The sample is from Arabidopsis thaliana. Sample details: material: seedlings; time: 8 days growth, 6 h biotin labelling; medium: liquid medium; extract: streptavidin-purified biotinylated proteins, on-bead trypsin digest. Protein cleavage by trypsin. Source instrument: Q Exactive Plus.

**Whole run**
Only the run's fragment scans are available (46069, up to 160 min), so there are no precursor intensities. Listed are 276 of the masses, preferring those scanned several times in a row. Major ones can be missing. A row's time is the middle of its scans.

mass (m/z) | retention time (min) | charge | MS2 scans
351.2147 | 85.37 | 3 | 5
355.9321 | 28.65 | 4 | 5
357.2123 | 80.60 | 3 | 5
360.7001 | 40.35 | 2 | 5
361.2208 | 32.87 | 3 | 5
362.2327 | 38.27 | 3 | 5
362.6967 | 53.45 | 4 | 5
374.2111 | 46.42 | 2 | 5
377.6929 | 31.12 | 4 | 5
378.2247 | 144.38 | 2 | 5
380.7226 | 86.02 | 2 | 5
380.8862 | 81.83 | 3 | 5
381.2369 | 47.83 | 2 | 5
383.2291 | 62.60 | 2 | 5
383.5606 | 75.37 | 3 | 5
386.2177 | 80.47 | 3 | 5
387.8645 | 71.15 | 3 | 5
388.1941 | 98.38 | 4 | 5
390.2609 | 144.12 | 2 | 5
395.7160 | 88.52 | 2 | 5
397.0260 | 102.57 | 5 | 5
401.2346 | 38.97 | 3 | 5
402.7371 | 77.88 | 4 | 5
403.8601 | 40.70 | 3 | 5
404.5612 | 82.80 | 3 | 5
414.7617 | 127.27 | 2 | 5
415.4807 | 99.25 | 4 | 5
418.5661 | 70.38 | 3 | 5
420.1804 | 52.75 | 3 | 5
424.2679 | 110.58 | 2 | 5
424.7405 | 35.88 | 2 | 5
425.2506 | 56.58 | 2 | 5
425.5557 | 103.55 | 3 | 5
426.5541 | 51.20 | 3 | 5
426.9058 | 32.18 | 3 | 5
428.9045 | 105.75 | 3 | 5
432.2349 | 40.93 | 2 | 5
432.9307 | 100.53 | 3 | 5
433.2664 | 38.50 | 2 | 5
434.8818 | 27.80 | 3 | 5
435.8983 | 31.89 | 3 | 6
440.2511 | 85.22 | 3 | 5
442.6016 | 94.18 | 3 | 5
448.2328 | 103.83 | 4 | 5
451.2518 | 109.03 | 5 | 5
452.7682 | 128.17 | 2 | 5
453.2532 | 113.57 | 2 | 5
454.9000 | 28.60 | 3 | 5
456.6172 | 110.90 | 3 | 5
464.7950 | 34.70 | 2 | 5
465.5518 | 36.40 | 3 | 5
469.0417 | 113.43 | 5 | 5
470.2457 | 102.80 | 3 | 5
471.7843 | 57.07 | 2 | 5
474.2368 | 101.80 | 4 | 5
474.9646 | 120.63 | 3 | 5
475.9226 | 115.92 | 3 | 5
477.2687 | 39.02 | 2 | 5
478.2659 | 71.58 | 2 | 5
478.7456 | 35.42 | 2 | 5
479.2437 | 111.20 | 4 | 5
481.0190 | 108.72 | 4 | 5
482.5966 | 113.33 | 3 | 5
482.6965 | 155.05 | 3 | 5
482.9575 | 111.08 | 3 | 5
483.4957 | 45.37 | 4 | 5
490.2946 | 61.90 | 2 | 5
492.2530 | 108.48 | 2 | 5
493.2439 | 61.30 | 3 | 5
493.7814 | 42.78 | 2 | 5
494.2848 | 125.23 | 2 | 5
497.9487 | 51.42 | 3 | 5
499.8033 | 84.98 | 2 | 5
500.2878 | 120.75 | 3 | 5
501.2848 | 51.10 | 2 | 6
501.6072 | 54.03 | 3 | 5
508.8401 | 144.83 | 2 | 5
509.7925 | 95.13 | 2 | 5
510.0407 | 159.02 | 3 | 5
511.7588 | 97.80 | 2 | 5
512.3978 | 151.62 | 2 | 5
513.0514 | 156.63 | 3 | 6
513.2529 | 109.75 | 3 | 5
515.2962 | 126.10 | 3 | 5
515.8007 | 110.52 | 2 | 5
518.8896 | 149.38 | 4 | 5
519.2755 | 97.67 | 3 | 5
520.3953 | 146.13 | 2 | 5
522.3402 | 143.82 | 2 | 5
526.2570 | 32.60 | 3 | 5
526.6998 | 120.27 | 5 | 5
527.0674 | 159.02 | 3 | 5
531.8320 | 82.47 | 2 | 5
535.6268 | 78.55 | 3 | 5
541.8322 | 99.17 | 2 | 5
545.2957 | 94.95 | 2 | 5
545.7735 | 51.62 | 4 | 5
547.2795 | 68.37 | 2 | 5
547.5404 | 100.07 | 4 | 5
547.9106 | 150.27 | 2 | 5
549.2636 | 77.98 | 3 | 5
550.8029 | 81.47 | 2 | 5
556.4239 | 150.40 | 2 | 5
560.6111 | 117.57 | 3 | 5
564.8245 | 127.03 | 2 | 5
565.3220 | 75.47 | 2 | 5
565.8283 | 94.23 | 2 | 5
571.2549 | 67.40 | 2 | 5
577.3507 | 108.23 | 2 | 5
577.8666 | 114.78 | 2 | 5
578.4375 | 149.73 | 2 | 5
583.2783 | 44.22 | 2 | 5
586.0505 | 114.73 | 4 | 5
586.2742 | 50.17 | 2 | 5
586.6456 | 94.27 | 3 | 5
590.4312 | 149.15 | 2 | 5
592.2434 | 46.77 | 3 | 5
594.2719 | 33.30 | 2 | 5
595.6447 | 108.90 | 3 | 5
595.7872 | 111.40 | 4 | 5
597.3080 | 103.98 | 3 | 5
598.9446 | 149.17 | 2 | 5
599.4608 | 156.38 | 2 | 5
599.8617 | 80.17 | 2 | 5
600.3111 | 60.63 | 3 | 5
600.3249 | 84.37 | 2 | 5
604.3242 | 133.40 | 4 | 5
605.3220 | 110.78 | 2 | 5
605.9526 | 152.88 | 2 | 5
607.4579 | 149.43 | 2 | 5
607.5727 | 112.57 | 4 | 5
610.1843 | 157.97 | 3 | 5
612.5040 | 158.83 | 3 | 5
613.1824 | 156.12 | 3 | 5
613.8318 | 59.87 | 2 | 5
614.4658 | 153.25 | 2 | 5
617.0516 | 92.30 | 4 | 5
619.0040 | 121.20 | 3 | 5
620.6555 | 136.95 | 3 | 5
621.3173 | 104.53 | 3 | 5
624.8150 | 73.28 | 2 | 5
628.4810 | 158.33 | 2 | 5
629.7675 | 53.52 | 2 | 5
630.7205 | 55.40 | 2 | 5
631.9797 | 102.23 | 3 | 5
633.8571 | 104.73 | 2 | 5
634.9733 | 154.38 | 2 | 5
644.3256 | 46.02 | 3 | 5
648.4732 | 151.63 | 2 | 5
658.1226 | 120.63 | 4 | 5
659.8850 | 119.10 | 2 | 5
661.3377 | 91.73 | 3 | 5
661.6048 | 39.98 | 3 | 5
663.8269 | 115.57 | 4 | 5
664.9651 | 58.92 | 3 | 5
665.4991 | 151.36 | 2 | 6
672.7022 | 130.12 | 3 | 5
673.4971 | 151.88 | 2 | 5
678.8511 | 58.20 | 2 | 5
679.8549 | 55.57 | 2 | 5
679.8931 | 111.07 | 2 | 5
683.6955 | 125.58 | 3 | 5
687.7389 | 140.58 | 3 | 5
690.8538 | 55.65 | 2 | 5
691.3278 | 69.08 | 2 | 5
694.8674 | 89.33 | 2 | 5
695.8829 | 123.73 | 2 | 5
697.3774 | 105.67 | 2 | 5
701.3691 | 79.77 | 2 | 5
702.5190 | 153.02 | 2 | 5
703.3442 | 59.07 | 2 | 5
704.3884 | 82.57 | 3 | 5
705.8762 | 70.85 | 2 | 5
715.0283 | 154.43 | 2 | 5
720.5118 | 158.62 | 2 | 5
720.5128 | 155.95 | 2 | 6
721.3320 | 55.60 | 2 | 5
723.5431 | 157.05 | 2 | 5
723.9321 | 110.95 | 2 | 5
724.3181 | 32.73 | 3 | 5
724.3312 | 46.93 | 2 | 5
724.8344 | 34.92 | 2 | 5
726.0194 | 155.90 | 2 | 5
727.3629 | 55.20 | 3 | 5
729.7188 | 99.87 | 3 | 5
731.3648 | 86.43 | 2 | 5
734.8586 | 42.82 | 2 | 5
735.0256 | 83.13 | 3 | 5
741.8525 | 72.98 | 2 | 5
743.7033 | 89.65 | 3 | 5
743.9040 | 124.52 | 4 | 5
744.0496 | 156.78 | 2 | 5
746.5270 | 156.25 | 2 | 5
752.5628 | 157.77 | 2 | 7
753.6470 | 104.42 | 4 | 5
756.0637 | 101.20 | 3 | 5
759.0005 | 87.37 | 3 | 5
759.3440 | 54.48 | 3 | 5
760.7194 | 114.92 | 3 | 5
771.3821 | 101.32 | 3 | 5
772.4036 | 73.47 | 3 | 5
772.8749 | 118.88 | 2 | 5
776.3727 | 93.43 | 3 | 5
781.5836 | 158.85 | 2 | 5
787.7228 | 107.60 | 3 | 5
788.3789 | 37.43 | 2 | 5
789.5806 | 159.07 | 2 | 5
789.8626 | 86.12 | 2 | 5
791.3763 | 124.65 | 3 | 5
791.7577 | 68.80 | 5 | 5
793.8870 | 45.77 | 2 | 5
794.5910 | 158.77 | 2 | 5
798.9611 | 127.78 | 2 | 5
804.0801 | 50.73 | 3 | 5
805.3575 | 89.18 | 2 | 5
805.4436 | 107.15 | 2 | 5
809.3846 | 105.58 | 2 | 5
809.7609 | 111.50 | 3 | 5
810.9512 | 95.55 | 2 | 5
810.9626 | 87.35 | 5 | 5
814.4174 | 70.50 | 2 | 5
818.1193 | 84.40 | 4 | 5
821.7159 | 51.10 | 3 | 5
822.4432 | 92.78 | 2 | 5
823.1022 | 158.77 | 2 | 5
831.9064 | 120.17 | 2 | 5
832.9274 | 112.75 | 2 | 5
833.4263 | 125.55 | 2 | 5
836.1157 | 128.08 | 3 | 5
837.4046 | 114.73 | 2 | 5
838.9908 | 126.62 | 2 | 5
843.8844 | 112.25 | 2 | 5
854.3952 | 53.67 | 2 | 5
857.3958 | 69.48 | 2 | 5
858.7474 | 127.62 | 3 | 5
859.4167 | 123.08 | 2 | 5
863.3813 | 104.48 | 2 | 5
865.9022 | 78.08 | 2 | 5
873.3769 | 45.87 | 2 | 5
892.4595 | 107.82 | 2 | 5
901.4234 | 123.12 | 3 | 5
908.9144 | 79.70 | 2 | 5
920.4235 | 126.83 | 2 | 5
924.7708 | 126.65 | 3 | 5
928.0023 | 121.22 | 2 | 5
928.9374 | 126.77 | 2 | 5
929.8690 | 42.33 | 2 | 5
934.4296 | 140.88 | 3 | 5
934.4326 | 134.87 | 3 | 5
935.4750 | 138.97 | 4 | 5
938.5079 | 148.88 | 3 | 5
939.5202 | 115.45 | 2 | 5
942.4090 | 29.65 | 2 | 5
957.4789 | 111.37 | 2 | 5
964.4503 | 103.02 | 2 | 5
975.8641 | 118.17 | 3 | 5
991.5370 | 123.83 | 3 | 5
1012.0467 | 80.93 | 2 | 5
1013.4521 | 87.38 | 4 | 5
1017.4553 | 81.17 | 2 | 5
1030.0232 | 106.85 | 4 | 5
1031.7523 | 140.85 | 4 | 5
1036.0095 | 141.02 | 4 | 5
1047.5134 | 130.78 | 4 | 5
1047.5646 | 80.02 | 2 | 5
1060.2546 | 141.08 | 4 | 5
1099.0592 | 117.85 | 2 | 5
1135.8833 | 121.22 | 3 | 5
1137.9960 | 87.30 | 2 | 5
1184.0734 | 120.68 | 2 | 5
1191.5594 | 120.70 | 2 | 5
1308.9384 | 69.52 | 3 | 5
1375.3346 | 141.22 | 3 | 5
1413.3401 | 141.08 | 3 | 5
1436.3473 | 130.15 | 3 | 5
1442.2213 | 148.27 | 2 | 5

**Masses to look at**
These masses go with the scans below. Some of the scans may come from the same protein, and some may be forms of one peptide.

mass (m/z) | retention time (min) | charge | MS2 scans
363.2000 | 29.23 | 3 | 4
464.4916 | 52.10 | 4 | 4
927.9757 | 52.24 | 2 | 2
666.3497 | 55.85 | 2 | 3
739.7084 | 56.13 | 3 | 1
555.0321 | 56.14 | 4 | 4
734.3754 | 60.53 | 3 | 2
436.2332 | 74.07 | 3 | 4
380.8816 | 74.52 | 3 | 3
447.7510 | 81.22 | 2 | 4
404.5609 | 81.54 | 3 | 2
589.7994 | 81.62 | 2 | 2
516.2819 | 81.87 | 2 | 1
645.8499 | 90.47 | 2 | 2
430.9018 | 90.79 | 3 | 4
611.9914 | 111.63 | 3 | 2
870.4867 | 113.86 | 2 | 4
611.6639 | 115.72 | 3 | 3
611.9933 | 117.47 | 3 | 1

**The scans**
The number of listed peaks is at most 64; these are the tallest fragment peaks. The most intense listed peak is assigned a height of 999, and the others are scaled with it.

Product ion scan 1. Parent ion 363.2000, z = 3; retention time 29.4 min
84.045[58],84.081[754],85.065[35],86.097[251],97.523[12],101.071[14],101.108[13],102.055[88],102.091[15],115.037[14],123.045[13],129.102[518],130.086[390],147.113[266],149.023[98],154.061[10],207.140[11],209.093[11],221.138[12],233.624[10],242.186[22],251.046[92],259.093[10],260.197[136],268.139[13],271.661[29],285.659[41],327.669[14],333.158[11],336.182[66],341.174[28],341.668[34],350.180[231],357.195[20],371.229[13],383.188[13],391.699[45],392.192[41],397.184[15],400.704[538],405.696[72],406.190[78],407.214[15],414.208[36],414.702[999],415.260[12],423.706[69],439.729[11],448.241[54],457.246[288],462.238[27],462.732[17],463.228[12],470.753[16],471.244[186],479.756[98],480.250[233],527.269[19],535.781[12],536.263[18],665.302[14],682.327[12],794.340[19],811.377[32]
Putative peptide: QRREEELK, 99%
Protein: Dynamin-2A (DRP2A, Q9SE83) (or a close relative)
Fragment ions:
y1 147.113
y2 260.197
b3(2+) 221.138
b4(2+) 285.659
b5(2+) 350.180
b6(2+) 414.702
b7(2+) 471.244
y1-H2O 129.102
y1-NH3 130.086
y2-H2O 242.186
y3-H2O 371.229
b2-NH3 268.139
b5-NH3 682.327
b5-H2O(2+) 341.174
b5-NH3(2+) 341.668
b6-NH3 811.377
b6-H2O(2+) 405.696
b6-NH3(2+) 406.190
b7-H2O(2+) 462.238
b7-NH3(2+) 462.732
a1 101.071
p-H2O(3+) 357.195
internal-EE 259.093
immonium E-H2O 84.045
immonium K-NH3 84.081
immonium L/I 86.097
immonium K 101.108
immonium E 102.055

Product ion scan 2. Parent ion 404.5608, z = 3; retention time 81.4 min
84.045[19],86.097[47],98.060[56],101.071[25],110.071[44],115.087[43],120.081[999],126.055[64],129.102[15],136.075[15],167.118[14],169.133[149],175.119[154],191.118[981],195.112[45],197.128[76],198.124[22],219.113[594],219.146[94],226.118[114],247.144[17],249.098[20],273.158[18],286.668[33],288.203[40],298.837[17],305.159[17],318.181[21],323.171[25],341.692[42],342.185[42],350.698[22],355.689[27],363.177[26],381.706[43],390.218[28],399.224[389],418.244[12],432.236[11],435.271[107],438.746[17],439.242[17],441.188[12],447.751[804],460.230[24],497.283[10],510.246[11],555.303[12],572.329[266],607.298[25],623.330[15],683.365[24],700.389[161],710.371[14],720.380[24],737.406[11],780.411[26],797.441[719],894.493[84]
Putative peptide: AFVPPQHFIR, 99%
Protein: Dynamin-2A (DRP2A, Q9SE83) (or a close relative)
Fragment ions:
y1 175.119
y2 288.203
y3 435.271
y4 572.329
y4(2+) 286.668
y5 700.389
y5(2+) 350.698
y6 797.441
y6(2+) 399.224
y7 894.493
y7(2+) 447.751
y7(3+) 298.837
y8(2+) 497.283
b2 219.113
b3 318.181
y3-NH3 418.244
y4-NH3 555.303
y5-NH3 683.365
y5-NH3(2+) 342.185
y6-NH3 780.411
y7-NH3(2+) 439.242
a2 191.118
internal-PP-CO 167.118
internal-VP-CO 169.133
internal-PP 195.112
internal-VP 197.128
internal-PQ-CO 198.124
internal-PQ 226.118
internal-FV 247.144
internal-PPQ 323.171
internal-PQH 363.177
internal-PPQH 460.230
internal-PQHF 510.246
internal-PPQHF 607.298
internal-PQHFI 623.330
internal-PPQHFI 720.380
immonium Q-NH3 84.045
immonium L/I 86.097
immonium Q 101.071
immonium H 110.071
immonium F 120.081

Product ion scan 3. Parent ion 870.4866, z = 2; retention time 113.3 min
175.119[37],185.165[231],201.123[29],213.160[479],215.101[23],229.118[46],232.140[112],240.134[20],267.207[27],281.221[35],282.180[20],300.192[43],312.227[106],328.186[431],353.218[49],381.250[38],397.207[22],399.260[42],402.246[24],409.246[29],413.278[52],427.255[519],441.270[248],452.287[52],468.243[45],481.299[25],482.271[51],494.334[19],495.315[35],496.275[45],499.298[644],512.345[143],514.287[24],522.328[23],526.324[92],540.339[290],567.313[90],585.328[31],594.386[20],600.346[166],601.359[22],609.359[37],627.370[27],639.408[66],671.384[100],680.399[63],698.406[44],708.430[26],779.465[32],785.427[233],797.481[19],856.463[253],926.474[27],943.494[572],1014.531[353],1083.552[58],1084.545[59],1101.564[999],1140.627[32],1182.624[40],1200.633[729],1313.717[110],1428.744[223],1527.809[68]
Putative peptide: VLVDIVSASANATPGLGR, 99%
Protein: Dynamin-2A (DRP2A, Q9SE83) (or a close relative)
Fragment ions:
y1 175.119
y2 232.140
y4 402.246
y5 499.298
y6 600.346
y7 671.384
y8 785.427
y9 856.463
y10 943.494
y11 1014.531
y12 1101.564
y13 1200.633
y14 1313.717
y15 1428.744
y16 1527.809
b2 213.160
b3 312.227
b4 427.255
b5 540.339
b6 639.408
b8 797.481
b12 1140.627
y5-NH3 482.271
y10-NH3 926.474
y12-H2O 1083.552
y12-NH3 1084.545
y13-H2O 1182.624
b4-H2O 409.246
b5-H2O 522.328
b7-H2O 708.430
b8-H2O 779.465
a2 185.165
a4 399.260
a5 512.345
internal-DI-CO 201.123
internal-VD 215.101
internal-DI 229.118
internal-IVS-H2O 282.180
internal-IVS 300.192
internal-LVD 328.186
internal-LVDI 441.270

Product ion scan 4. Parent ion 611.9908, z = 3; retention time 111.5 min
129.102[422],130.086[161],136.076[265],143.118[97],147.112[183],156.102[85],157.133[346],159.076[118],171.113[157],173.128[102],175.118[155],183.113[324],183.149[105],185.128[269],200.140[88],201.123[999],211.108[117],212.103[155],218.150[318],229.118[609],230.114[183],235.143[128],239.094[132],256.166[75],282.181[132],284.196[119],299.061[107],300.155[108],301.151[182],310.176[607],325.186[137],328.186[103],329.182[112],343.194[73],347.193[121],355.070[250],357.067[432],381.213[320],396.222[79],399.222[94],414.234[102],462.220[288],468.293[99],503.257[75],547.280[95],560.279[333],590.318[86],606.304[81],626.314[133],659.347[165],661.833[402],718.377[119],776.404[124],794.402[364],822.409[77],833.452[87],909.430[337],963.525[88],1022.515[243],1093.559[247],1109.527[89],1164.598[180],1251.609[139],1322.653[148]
Putative peptide: EVVAIASAALDGFKN(deam)EAK, 99%
Protein: Dynamin-2A (DRP2A, Q9SE83) (or a close relative)
Fragment ions:
y1 147.112
y2 218.150
y3 347.193
y4 462.220
y5 590.318
y7 794.402
y8 909.430
y9 1022.515
y10 1093.559
y10(2+) 547.280
y11 1164.598
y12 1251.609
y12(2+) 626.314
y13 1322.653
y13(2+) 661.833
y14(2+) 718.377
b2 229.118
b3 328.186
b4 399.222
y1-H2O 129.102
y1-NH3 130.086
y2-H2O 200.140
y3-H2O 329.182
y7-H2O 776.404
b2-H2O 211.108
b3-H2O 310.176
b4-H2O 381.213
a2 201.123
internal-VA-CO 143.118
internal-AI-CO 157.133
internal-AS 159.076
internal-VA 171.113
internal-AI 185.128
internal-ASA-H2O 212.103
internal-ASA 230.114
internal-AIA 256.166
internal-VAI 284.196
internal-ALD 300.155
internal-ASAA 301.151
internal-AIAS 343.194

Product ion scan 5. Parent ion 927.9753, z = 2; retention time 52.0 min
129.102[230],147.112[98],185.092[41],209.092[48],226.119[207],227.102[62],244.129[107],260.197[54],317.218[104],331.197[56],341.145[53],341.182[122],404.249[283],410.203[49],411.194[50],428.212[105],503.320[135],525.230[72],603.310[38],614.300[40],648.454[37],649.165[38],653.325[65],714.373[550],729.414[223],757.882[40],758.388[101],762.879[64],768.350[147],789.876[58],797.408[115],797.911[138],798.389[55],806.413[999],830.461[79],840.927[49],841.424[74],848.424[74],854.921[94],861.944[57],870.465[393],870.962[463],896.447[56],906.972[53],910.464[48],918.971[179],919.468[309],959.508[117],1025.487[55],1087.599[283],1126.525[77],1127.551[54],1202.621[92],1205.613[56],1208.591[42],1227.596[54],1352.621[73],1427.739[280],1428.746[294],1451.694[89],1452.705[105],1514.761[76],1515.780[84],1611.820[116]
Putative peptide: DKPSPQDKETPEVSGLK, 99%
Protein: Dynamin-2A (DRP2A, Q9SE83)
Fragment ions:
y1 147.112
y2 260.197
y3 317.218
y4 404.249
y5 503.320
y7 729.414
y8 830.461
y9 959.508
y10 1087.599
y11 1202.621
y13 1427.739
y13(2+) 714.373
y14 1514.761
y14(2+) 757.882
y15 1611.820
y15(2+) 806.413
y16(2+) 870.465
b2 244.129
b3 341.182
b4 428.212
b6 653.325
b7 768.350
b8 896.447
b9 1025.487
b10 1126.525
b12 1352.621
b13 1451.694
b15(2+) 798.389
b16(2+) 854.921
y1-H2O 129.102
y15-H2O(2+) 797.408
y16-NH3(2+) 861.944
b2-H2O 226.119
b2-NH3 227.102
b4-H2O 410.203
b15-NH3(2+) 789.876
p-H2O(2+) 918.971
p-NH3(2+) 919.468
internal-PS 185.092
internal-PQD 341.145
internal-PSPQD 525.230
y15-H2O(2+) isotope 797.911
y16(2+) isotope 870.962
y13 isotope 1428.746
b13 isotope 1452.705

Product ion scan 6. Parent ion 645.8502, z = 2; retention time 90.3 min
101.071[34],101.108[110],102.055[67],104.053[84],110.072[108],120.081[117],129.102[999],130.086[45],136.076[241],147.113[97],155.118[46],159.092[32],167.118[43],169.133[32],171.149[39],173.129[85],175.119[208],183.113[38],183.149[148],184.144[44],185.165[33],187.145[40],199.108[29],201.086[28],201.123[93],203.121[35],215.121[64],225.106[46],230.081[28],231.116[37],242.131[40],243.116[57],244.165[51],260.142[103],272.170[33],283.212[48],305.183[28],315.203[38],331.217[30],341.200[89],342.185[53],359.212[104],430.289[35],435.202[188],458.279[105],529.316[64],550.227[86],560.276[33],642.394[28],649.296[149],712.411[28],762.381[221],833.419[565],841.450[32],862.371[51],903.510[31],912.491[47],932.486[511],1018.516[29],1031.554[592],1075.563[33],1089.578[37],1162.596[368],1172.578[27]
Putative peptide: KMVVALVDMER, 99%
Protein: Dynamin-2A (DRP2A, Q9SE83) (or a close relative)
Fragment ions:
y1 175.119
y3 435.202
y4 550.227
y5 649.296
y6 762.381
y7 833.419
y8 932.486
y9 1031.554
y10 1162.596
b2 260.142
b3 359.212
b4 458.279
b5 529.316
b6 642.394
b2-H2O 242.131
b2-NH3 243.116
b3-H2O 341.200
b3-NH3 342.185
a1 101.108
a3 331.217
internal-MV-CO 203.121
internal-MV 231.116
immonium E 102.055
immonium M 104.053

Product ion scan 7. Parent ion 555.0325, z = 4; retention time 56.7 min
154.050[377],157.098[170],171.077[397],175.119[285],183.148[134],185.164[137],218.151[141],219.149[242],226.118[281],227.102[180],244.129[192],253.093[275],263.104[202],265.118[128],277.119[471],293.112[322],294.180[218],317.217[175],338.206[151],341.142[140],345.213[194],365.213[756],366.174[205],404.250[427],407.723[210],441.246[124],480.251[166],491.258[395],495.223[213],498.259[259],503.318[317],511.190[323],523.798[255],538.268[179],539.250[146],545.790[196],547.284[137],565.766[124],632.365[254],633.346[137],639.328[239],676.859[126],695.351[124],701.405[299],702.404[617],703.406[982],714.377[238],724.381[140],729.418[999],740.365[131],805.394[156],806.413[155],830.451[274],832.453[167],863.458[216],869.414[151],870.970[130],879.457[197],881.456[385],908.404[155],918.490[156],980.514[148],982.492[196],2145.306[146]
Compared with scan 5, the neutral mass is about 362.16 Da heavier. Shared peaks include scan 5's y3, y4, y5, y7, y8, y13(2+) and y15(2+).
Putative peptide: SM(ox)KDKPSPQDKETPEVSGLK, 99%
Protein: Dynamin-2A (DRP2A, Q9SE83)
Fragment ions:
y3 317.217
y4 404.250
y5 503.318
y6 632.365
y7 729.418
y7(2+) 365.213
y8 830.451
y9(2+) 480.251
y13(2+) 714.377
y15(2+) 806.413
b10(2+) 565.766
b2-CH4SO 171.077
b8-H2O 869.414
internal-VSG-H2O 226.118
internal-VSG 244.129

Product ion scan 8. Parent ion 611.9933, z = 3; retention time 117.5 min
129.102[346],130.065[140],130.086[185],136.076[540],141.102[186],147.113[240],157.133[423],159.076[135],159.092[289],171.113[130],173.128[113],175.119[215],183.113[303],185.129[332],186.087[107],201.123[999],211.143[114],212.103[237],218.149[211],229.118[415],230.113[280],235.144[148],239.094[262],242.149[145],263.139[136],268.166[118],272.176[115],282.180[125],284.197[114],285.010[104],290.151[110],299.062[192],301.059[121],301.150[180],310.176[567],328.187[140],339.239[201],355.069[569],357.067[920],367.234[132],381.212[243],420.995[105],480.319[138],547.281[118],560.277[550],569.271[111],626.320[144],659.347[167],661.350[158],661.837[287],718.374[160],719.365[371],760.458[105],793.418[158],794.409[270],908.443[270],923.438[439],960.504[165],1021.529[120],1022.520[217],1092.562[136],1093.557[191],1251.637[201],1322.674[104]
Same precursor as scan 4, but 6 min later. The peaks in common include that scan's y9, y10, y10(2+), y12, y12(2+), y13, y13(2+) and y14(2+).
Putative peptide: EVVAIASAALDGFKN(deam)EAK, 75%
Protein: Dynamin-2A (DRP2A, Q9SE83) (or a close relative), if the peptide is right
Fragment ions:
y1 147.113
y2 218.149
y7 794.409
y9 1022.520
y10 1093.557
y10(2+) 547.281
y12 1251.637
y12(2+) 626.320
y13 1322.674
y13(2+) 661.837
y14(2+) 718.374
b2 229.118
b3 328.187
y1-H2O 129.102
y1-NH3 130.086
y6-H2O 719.365
b3-H2O 310.176
b4-H2O 381.212
a2 201.123
internal-ASA-H2O 212.103
internal-ASA 230.113
internal-VAI 284.197
internal-ASAA 301.150

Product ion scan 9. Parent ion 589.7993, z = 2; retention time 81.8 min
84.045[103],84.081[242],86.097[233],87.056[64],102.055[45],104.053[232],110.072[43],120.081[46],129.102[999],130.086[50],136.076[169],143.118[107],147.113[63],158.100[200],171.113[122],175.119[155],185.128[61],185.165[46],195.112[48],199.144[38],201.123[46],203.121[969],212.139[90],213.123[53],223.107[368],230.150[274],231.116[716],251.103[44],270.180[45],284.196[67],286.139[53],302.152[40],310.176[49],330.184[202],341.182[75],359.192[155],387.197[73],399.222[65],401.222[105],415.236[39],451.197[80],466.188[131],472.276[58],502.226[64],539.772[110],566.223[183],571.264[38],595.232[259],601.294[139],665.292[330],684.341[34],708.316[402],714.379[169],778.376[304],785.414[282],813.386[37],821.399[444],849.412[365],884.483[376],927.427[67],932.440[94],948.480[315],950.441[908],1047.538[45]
Putative peptide: MVVALVDM(ox)ER, 99%
Protein: Dynamin-2A (DRP2A, Q9SE83) (or a close relative)
Fragment ions:
y1 175.119
y3 451.197
y4 566.223
y5 665.292
y6 778.376
y7 849.412
y8 948.480
b2 231.116
b3 330.184
b4 401.222
y3-CH4SO 387.197
y4-CH4SO 502.226
y5-CH4SO 601.294
y6-CH4SO 714.379
y7-CH4SO 785.414
y8-CH4SO 884.483
a2 203.121
internal-VVA 270.180
internal-VAL 284.196
internal-ALVD 399.222
immonium E-H2O 84.045
immonium L/I 86.097
immonium E 102.055
immonium M 104.053

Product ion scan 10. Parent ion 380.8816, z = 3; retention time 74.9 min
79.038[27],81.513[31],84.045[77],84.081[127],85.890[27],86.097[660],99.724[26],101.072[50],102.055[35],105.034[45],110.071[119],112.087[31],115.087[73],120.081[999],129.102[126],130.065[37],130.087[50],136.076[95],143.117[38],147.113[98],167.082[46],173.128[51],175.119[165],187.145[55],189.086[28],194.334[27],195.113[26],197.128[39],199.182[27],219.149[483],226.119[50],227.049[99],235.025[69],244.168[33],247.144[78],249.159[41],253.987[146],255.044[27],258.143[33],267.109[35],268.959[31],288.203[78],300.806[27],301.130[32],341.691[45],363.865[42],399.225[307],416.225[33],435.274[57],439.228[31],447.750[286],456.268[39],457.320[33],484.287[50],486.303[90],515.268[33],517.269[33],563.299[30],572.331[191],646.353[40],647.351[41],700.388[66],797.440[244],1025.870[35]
Relative to scan 2, the neutral mass is about 71.04 Da lighter. Shared peaks include that scan's y1, y2, y3, y4, y5, y6, y6(2+) and y7(2+). Shifted by that mass: that scan's b3 to 247.144 (b2 here).
Putative peptide: FVPPQHFIR, 99%
Protein: Dynamin-2A (DRP2A, Q9SE83) (or a close relative)
Fragment ions:
y1 175.119
y2 288.203
y3 435.274
y4 572.331
y5 700.388
y6 797.440
y6(2+) 399.225
y7(2+) 447.750
b2 247.144
a2 219.149
internal-PP 195.113
internal-VP 197.128
internal-PQ 226.119
immonium Q-NH3 84.045
immonium L/I 86.097
immonium Q 101.072
immonium H 110.071
immonium R-NH3 112.087
immonium F 120.081

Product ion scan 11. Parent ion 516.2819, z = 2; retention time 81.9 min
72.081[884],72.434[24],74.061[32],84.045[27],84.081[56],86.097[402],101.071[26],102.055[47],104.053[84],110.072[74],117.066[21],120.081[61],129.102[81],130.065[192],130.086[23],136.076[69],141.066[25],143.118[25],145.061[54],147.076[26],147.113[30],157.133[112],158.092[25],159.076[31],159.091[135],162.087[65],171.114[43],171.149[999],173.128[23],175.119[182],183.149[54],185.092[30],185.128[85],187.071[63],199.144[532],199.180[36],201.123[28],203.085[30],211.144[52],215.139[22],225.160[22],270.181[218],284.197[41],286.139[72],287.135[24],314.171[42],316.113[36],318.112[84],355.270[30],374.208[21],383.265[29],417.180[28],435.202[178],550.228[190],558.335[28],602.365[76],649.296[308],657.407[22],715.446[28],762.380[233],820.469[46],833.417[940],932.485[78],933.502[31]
Against scan 6, the neutral mass is about 259.14 Da lighter. Recurring here: scan 6's y1, y3, y4, y5, y6, y7 and y8. Moved by the same mass: scan 6's b4 to 199.144 (b2 here), b5 to 270.181 (b3 here), b6 to 383.265 (b4 here).
Putative peptide: VVALVDMER, 99%
Protein: Dynamin-2A (DRP2A, Q9SE83) (or a close relative)
Fragment ions:
y1 175.119
y3 435.202
y4 550.228
y5 649.296
y6 762.380
y7 833.417
y8 932.485
b2 199.144
b3 270.181
b4 383.265
y1-NH3 158.092
y2-NH3 287.135
a2 171.149
a4 355.270
internal-VA-CO 143.118
internal-AL-CO 157.133
internal-VA 171.114
internal-AL 185.128
internal-VAL 284.197
immonium V 72.081
immonium E-H2O 84.045
immonium L/I 86.097
immonium E 102.055
immonium M 104.053

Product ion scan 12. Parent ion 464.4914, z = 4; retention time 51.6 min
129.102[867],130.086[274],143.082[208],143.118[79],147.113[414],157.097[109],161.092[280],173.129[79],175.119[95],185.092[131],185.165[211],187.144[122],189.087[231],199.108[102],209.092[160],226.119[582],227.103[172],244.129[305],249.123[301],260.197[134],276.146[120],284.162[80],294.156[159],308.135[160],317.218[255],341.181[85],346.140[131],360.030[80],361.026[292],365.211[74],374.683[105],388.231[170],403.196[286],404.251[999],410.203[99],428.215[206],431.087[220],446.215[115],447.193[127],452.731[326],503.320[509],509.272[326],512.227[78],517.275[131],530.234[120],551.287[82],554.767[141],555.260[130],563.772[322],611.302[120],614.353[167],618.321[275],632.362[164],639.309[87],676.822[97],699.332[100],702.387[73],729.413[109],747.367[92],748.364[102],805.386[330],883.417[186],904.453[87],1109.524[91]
Same neutral mass as scan 5, at another charge and at about the same time. The peaks in common include that scan's b3, b4, y1, y2, y3, y4, y5 and y7.
Putative peptide: DKPSPQDKETPEVSGLK, 99%
Protein: Dynamin-2A (DRP2A, Q9SE83)
Fragment ions:
y1 147.113
y2 260.197
y3 317.218
y4 404.251
y5 503.320
y6 632.362
y7 729.413
y7(2+) 365.211
b2 244.129
b3 341.181
b4 428.215
b10(2+) 563.772
b12(2+) 676.822
y1-H2O 129.102
y1-NH3 130.086
y6-H2O 614.353
b2-H2O 226.119
b2-NH3 227.103
b4-H2O 410.203
b10-H2O(2+) 554.767
b10-NH3(2+) 555.260
internal-PS-CO 157.097
internal-PS 185.092
internal-TP 199.108
internal-PQDKET 699.332
Likely interfering peptide: QHTYIETENVR, 3+, precursor 463.90. Ions: y1 175.119, y3 388.231, y4 517.275, b4 530.234, y5 618.321, y6 747.367

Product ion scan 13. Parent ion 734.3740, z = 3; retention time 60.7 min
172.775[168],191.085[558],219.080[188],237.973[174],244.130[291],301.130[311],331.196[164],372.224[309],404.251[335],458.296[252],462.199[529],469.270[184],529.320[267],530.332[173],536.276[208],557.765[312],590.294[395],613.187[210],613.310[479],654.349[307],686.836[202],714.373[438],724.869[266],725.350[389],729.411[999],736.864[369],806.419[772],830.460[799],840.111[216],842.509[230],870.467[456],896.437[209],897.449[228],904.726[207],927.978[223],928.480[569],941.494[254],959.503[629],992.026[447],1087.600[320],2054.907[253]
Relative to scan 7, this peptide measures about 16.00 Da lighter. Shared peaks include scan 7's y4, y7, y8, y13(2+) and y15(2+). Shifted by that mass, divided by the ion's charge: that scan's b10(2+) to 557.765.
Putative peptide: SMKDKPSPQDKETPEVSGLK, 99%
Protein: Dynamin-2A (DRP2A, Q9SE83)
Fragment ions:
y4 404.251
y7 729.411
y8 830.460
y9 959.503
y10 1087.600
y13(2+) 714.373
y15(2+) 806.419
y16(2+) 870.467
y17(2+) 927.978
y18(2+) 992.026
b2 219.080
b4 462.199
b5 590.294
b10(2+) 557.765
b13(2+) 736.864
y9-H2O 941.494
a2 191.085
internal-KD 244.130
internal-KDK 372.224

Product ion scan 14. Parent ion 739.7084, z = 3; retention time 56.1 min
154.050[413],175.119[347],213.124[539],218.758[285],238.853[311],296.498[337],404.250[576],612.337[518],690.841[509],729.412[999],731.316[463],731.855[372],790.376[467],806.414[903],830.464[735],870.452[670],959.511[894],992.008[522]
The same neutral mass as scan 7, at another charge. Recurring here: that scan's y4, y7, y8 and y15(2+).
Putative peptide: SM(ox)KDKPSPQDKETPEVSGLK, 90%
Protein: Dynamin-2A (DRP2A, Q9SE83)
Fragment ions:
y4 404.250
y7 729.412
y8 830.464
y9 959.511
y15(2+) 806.414
y16(2+) 870.452
y18(2+) 992.008
b7 790.376

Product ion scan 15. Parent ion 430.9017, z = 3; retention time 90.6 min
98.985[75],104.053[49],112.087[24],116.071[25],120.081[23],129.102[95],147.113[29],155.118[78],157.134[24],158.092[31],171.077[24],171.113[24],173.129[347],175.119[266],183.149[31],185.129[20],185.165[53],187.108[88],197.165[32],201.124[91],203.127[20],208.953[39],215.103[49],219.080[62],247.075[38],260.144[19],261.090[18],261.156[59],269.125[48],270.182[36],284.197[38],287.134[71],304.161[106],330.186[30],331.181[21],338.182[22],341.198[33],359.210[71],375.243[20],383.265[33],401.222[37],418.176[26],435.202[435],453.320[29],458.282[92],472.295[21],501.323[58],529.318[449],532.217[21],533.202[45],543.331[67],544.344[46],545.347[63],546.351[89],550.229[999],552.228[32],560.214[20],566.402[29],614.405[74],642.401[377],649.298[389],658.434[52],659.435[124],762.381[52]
The same neutral mass as scan 6, in a different charge state and at about the same time. The peaks in common include that scan's b4, b5, b6, y1, y3, y4, y5 and y6.
Putative peptide: KMVVALVDMER, 99%
Protein: Dynamin-2A (DRP2A, Q9SE83) (or a close relative)
Fragment ions:
y1 175.119
y2 304.161
y3 435.202
y4 550.229
y5 649.298
y6 762.381
b2 260.144
b3 359.210
b4 458.282
b5 529.318
b6 642.401
y1-NH3 158.092
y2-NH3 287.134
y3-NH3 418.176
y4-H2O 532.217
y4-NH3 533.202
b3-H2O 341.198
a5 501.323
a6 614.405
internal-AL-CO 157.134
internal-VA 171.113
internal-AL 185.129
internal-VD-CO 187.108
internal-VD 215.103
internal-DM-CO 219.080
internal-DM 247.075
internal-ME 261.090
internal-VVA 270.182
internal-VAL 284.197
internal-MVV 330.186
internal-VVAL 383.265
internal-MVVA 401.222
immonium M 104.053
immonium R-NH3 112.087

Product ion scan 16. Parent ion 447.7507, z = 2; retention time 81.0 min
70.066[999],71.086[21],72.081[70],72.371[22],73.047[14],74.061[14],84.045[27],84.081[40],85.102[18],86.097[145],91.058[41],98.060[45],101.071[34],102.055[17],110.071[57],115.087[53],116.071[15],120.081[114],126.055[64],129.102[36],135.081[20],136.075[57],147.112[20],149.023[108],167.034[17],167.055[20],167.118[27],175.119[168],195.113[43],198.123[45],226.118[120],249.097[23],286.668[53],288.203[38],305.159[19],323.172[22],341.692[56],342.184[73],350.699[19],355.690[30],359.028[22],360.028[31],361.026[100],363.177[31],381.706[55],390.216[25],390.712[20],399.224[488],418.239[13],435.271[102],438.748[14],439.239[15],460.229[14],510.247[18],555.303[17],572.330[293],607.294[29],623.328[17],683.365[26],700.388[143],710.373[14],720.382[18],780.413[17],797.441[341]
Compared with scan 10, the neutral mass is about 246.14 Da lighter. The peaks in common include scan 10's y1, y2, y3, y4, y5, y6 and y6(2+).
Putative peptide: PPQHFIR, 99%
Protein: Dynamin-2A (DRP2A, Q9SE83) (or a close relative)
Fragment ions:
y1 175.119
y2 288.203
y3 435.271
y4 572.330
y4(2+) 286.668
y5 700.388
y5(2+) 350.699
y6 797.441
y6(2+) 399.224
b2 195.113
b3 323.172
b4 460.229
b5 607.294
b6 720.382
y4-NH3 555.303
y5-NH3 683.365
y5-NH3(2+) 342.184
y6-NH3 780.413
y6-NH3(2+) 390.712
b3-H2O 305.159
a2 167.118
p-H2O(2+) 438.748
p-NH3(2+) 439.239
internal-PQ-CO 198.123
internal-PQ 226.118
internal-PQH 363.177
internal-PQHF 510.247
internal-PQHFI 623.328
immonium P 70.066
immonium Q-NH3 84.045
immonium L/I 86.097
immonium Q 101.071
immonium H 110.071
immonium F 120.081

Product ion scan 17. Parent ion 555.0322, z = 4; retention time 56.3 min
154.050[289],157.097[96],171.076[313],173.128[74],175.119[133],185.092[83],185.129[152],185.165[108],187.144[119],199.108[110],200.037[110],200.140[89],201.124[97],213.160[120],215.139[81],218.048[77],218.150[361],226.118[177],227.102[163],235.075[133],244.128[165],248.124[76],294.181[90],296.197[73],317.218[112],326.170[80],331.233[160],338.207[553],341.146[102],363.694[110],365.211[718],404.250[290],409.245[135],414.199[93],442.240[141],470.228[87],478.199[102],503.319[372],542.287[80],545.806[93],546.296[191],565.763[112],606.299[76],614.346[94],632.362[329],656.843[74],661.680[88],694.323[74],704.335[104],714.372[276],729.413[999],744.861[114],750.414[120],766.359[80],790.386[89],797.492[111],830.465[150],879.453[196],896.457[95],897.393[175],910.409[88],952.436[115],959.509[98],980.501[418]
Same precursor as scan 7 and at about the same time. The peaks in common include that scan's y3, y4, y5, y6, y7, y7(2+), y8 and y13(2+).
Putative peptide: SM(ox)KDKPSPQDKETPEVSGLK, 99%
Protein: Dynamin-2A (DRP2A, Q9SE83)
Fragment ions:
y3 317.218
y4 404.250
y5 503.319
y6 632.362
y7 729.413
y7(2+) 365.211
y8 830.465
y9 959.509
y13(2+) 714.372
y18(3+) 661.680
b2 235.075
b4 478.199
b5 606.299
b7 790.386
b10(2+) 565.763
b12(2+) 694.323
b13(2+) 744.861
y6-H2O 614.346
y12-H2O(2+) 656.843
b2-CH4SO 171.076
b4-CH4SO 414.199
internal-VSG-H2O 226.118
internal-VSG 244.128
internal-PEV 326.170
internal-PQD 341.146
internal-PEVSG 470.228

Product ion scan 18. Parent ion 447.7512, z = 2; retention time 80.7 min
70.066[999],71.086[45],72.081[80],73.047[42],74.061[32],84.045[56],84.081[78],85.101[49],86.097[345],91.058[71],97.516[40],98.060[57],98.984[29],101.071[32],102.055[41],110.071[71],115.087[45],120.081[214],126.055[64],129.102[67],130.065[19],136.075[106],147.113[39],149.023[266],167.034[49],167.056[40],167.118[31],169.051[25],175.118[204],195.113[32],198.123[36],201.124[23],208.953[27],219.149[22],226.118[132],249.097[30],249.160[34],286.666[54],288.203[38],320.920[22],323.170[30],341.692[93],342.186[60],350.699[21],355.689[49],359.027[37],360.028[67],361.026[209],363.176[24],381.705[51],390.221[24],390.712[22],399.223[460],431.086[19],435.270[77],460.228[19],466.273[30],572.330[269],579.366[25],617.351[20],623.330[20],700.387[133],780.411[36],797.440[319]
The same precursor as scan 16 and at about the same time. The peaks in common include scan 16's y2, y3, y4, y4(2+), y5, y5(2+), y6 and y6(2+).
Putative peptide: PPQHFIR, 99%
Protein: Dynamin-2A (DRP2A, Q9SE83) (or a close relative)
Fragment ions:
y1 175.118
y2 288.203
y3 435.270
y4 572.330
y4(2+) 286.666
y5 700.387
y5(2+) 350.699
y6 797.440
y6(2+) 399.223
b2 195.113
b3 323.170
b4 460.228
y5-NH3(2+) 342.186
y6-NH3 780.411
y6-NH3(2+) 390.712
a2 167.118
internal-PQ-CO 198.123
internal-PQ 226.118
internal-PQH 363.176
internal-PQHFI 623.330
immonium P 70.066
immonium Q-NH3 84.045
immonium L/I 86.097
immonium Q 101.071
immonium H 110.071
immonium F 120.081

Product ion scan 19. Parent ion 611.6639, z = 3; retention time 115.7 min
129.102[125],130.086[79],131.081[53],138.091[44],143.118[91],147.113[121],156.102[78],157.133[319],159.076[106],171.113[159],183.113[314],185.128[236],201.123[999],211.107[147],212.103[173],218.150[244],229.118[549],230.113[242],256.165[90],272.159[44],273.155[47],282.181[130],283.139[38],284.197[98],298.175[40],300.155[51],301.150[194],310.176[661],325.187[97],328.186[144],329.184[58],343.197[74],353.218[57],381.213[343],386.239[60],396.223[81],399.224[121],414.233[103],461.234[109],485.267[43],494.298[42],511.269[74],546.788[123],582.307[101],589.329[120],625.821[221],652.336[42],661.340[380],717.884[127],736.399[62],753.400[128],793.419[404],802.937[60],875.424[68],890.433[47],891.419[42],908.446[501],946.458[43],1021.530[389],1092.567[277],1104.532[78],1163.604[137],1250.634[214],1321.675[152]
Relative to scan 4, this peptide measures about 0.98 Da lighter. Recurring here: that scan's b2, b3, b4, y1 and y2. Moved by the same mass: that scan's y4 to 461.234, y5 to 589.329, y7 to 793.419, y8 to 908.446, y9 to 1021.530.
Putative peptide: EVVAIASAALDGFKNEAK, 99%
Protein: Dynamin-2A (DRP2A, Q9SE83) (or a close relative)
Fragment ions:
y1 147.113
y2 218.150
y4 461.234
y5 589.329
y6 736.399
y7 793.419
y8 908.446
y9 1021.530
y9(2+) 511.269
y10 1092.567
y10(2+) 546.788
y11 1163.604
y11(2+) 582.307
y12 1250.634
y12(2+) 625.821
y13 1321.675
y13(2+) 661.340
y14(2+) 717.884
y15(2+) 753.400
y16(2+) 802.937
b2 229.118
b3 328.186
b4 399.224
y1-H2O 129.102
y1-NH3 130.086
y3-H2O 329.184
y8-H2O 890.433
y8-NH3 891.419
y13-H2O(2+) 652.336
b2-H2O 211.107
b3-H2O 310.176
b4-H2O 381.213
b5-H2O 494.298
a2 201.123
internal-AS-CO 131.081
internal-VA-CO 143.118
internal-AI-CO 157.133
internal-AS 159.076
internal-VA 171.113
internal-AI 185.128
internal-ASA-H2O 212.103
internal-ASA 230.113
internal-AIA 256.165
internal-IAS 272.159
internal-VAI 284.197
internal-ALD 300.155
internal-ASAA 301.150
internal-AIAS 343.197

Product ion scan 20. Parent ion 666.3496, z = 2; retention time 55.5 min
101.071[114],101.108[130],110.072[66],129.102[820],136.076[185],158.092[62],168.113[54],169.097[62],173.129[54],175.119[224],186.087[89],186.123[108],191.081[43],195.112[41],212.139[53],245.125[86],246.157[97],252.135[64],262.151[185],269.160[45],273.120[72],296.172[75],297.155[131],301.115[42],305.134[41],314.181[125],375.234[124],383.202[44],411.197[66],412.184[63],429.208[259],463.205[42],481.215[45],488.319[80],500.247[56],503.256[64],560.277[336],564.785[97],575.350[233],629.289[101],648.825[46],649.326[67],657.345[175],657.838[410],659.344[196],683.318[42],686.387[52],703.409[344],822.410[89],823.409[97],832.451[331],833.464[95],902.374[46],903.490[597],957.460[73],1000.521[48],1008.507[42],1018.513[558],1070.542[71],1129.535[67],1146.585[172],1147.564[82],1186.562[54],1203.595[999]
Putative peptide: KGQDAEQSLLSR, 99%
Protein: Dynamin-2A (DRP2A, Q9SE83)
Fragment ions:
y1 175.119
y2 262.151
y3 375.234
y4 488.319
y5 575.350
y6 703.409
y7 832.451
y8 903.490
y9 1018.513
y11 1203.595
b2 186.123
b3 314.181
b4 429.208
b5 500.247
b6 629.289
b9 957.460
b10 1070.542
y1-NH3 158.092
y2-NH3 245.125
y6-NH3 686.387
y10-H2O(2+) 564.785
y11-NH3 1186.562
b2-H2O 168.113
b2-NH3 169.097
b3-H2O 296.172
b3-NH3 297.155
b4-H2O 411.197
b4-NH3 412.184
a1 101.108
p-H2O(2+) 657.345
p-NH3(2+) 657.838
internal-GQ 186.087
internal-GQD 301.115
immonium Q 101.071

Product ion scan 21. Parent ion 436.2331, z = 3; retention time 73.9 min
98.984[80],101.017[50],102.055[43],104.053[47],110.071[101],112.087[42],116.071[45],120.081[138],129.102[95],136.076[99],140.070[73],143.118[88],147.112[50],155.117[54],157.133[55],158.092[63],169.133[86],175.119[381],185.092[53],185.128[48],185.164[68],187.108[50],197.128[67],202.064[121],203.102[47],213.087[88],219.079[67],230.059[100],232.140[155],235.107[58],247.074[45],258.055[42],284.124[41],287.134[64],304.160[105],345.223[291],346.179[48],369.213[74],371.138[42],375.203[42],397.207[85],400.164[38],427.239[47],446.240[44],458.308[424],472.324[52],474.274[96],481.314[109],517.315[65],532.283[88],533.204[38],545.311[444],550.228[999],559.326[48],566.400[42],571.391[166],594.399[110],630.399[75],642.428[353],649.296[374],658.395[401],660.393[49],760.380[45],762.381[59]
Relative to scan 6, the neutral mass is about 15.99 Da heavier. The peaks in common include that scan's y1, y4, y5 and y6. Moved by the same mass: scan 6's b3 to 375.203, b4 to 474.274, b5 to 545.311, b6 to 658.395.
Putative peptide: KM(ox)VVALVDMER, 99%
Protein: Dynamin-2A (DRP2A, Q9SE83) (or a close relative)
Fragment ions:
y1 175.119
y2 304.160
y4 550.228
y5 649.296
y6 762.381
b3 375.203
b4 474.274
b5 545.311
b6 658.395
y1-NH3 158.092
y2-NH3 287.134
y4-NH3 533.204
b5-CH4SO 481.314
b6-CH4SO 594.399
a5 517.315
a6 630.399
internal-AL-CO 157.133
internal-AL 185.128
internal-DM-CO 219.079
internal-DM 247.074
internal-M(ox)VV 346.179
immonium E 102.055
immonium M 104.053
immonium R-NH3 112.087

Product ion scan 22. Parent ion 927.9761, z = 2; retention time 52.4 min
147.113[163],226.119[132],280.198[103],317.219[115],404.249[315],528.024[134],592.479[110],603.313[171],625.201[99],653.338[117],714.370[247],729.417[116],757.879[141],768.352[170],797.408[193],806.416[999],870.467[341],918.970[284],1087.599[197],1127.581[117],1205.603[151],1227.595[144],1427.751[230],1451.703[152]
The same neutral mass as scan 12, in a different charge state. The peaks in common include that scan's y1, y3, y4 and y7.
Putative peptide: DKPSPQDKETPEVSGLK, 99%
Protein: Dynamin-2A (DRP2A, Q9SE83)
Fragment ions:
y1 147.113
y3 317.219
y4 404.249
y7 729.417
y10 1087.599
y13 1427.751
y13(2+) 714.370
y14(2+) 757.879
y15(2+) 806.416
y16(2+) 870.467
b6 653.338
b7 768.352
b13 1451.703
y15-H2O(2+) 797.408
b2-H2O 226.119
b11-H2O 1205.603
p-H2O(2+) 918.970

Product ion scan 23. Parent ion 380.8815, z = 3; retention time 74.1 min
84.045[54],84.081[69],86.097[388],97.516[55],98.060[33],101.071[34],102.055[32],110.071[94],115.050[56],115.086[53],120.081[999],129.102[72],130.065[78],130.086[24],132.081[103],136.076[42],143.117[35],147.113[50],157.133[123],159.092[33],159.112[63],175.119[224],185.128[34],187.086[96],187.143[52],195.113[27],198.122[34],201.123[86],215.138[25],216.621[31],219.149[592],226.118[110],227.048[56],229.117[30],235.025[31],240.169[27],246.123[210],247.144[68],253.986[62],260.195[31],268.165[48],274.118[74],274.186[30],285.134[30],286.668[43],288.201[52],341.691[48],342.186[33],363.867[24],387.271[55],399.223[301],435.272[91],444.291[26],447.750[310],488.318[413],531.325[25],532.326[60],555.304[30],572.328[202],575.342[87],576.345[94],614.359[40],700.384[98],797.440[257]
The same precursor as scan 10. Recurring here: scan 10's y1, y2, y3, y4, y5, y6, y6(2+) and y7(2+).
Putative peptide: FVPPQHFIR, 99%
Protein: Dynamin-2A (DRP2A, Q9SE83) (or a close relative)
Fragment ions:
y1 175.119
y2 288.201
y3 435.272
y4 572.328
y4(2+) 286.668
y5 700.384
y6 797.440
y6(2+) 399.223
y7(2+) 447.750
b2 247.144
y4-NH3 555.304
y5-NH3(2+) 342.186
a2 219.149
internal-PP 195.113
internal-PQ-CO 198.122
internal-PQ 226.118
internal-HF 285.134
immonium Q-NH3 84.045
immonium L/I 86.097
immonium Q 101.071
immonium H 110.071
immonium F 120.081

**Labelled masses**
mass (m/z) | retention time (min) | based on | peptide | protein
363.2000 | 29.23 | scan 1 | QRREEELK | DRP2A (or a close relative)
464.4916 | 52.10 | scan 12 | DKPSPQDKETPEVSGLK | DRP2A
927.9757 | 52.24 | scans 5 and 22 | DKPSPQDKETPEVSGLK | DRP2A
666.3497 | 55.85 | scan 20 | KGQDAEQSLLSR | DRP2A
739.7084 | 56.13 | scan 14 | SM(ox)KDKPSPQDKETPEVSGLK | DRP2A
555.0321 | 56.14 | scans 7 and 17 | SM(ox)KDKPSPQDKETPEVSGLK | DRP2A
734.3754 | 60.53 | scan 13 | SMKDKPSPQDKETPEVSGLK | DRP2A
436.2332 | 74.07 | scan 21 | KM(ox)VVALVDMER | DRP2A (or a close relative)
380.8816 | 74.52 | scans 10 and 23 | FVPPQHFIR | DRP2A (or a close relative)
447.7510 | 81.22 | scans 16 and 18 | PPQHFIR | DRP2A (or a close relative)
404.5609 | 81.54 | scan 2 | AFVPPQHFIR | DRP2A (or a close relative)
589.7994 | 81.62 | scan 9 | MVVALVDM(ox)ER | DRP2A (or a close relative)
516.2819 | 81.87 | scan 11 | VVALVDMER | DRP2A (or a close relative)
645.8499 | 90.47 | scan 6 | KMVVALVDMER | DRP2A (or a close relative)
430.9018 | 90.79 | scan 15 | KMVVALVDMER | DRP2A (or a close relative)
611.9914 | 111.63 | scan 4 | EVVAIASAALDGFKN(deam)EAK | DRP2A (or a close relative)
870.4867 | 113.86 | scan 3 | VLVDIVSASANATPGLGR | DRP2A (or a close relative)
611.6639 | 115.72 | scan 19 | EVVAIASAALDGFKNEAK | DRP2A (or a close relative)
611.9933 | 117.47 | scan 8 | EVVAIASAALDGFKN(deam)EAK (uncertain) | DRP2A (or a close relative), if the peptide is right

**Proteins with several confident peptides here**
- Scans 1, 2, 3, 4, 5, 6, 7, 9, 10, 11, 12, 13, 14, 15, 16, 17, 18, 19, 20, 21, 22 and 23: 12 peptides of Dynamin-2A (DRP2A, Q9SE83). These scans cover residues 435-452, 459-497, 506-513, 519-530 and 547-566 of its 914 residues. 9 of the peptides could also come from a close relative. Scan 8 may belong here too.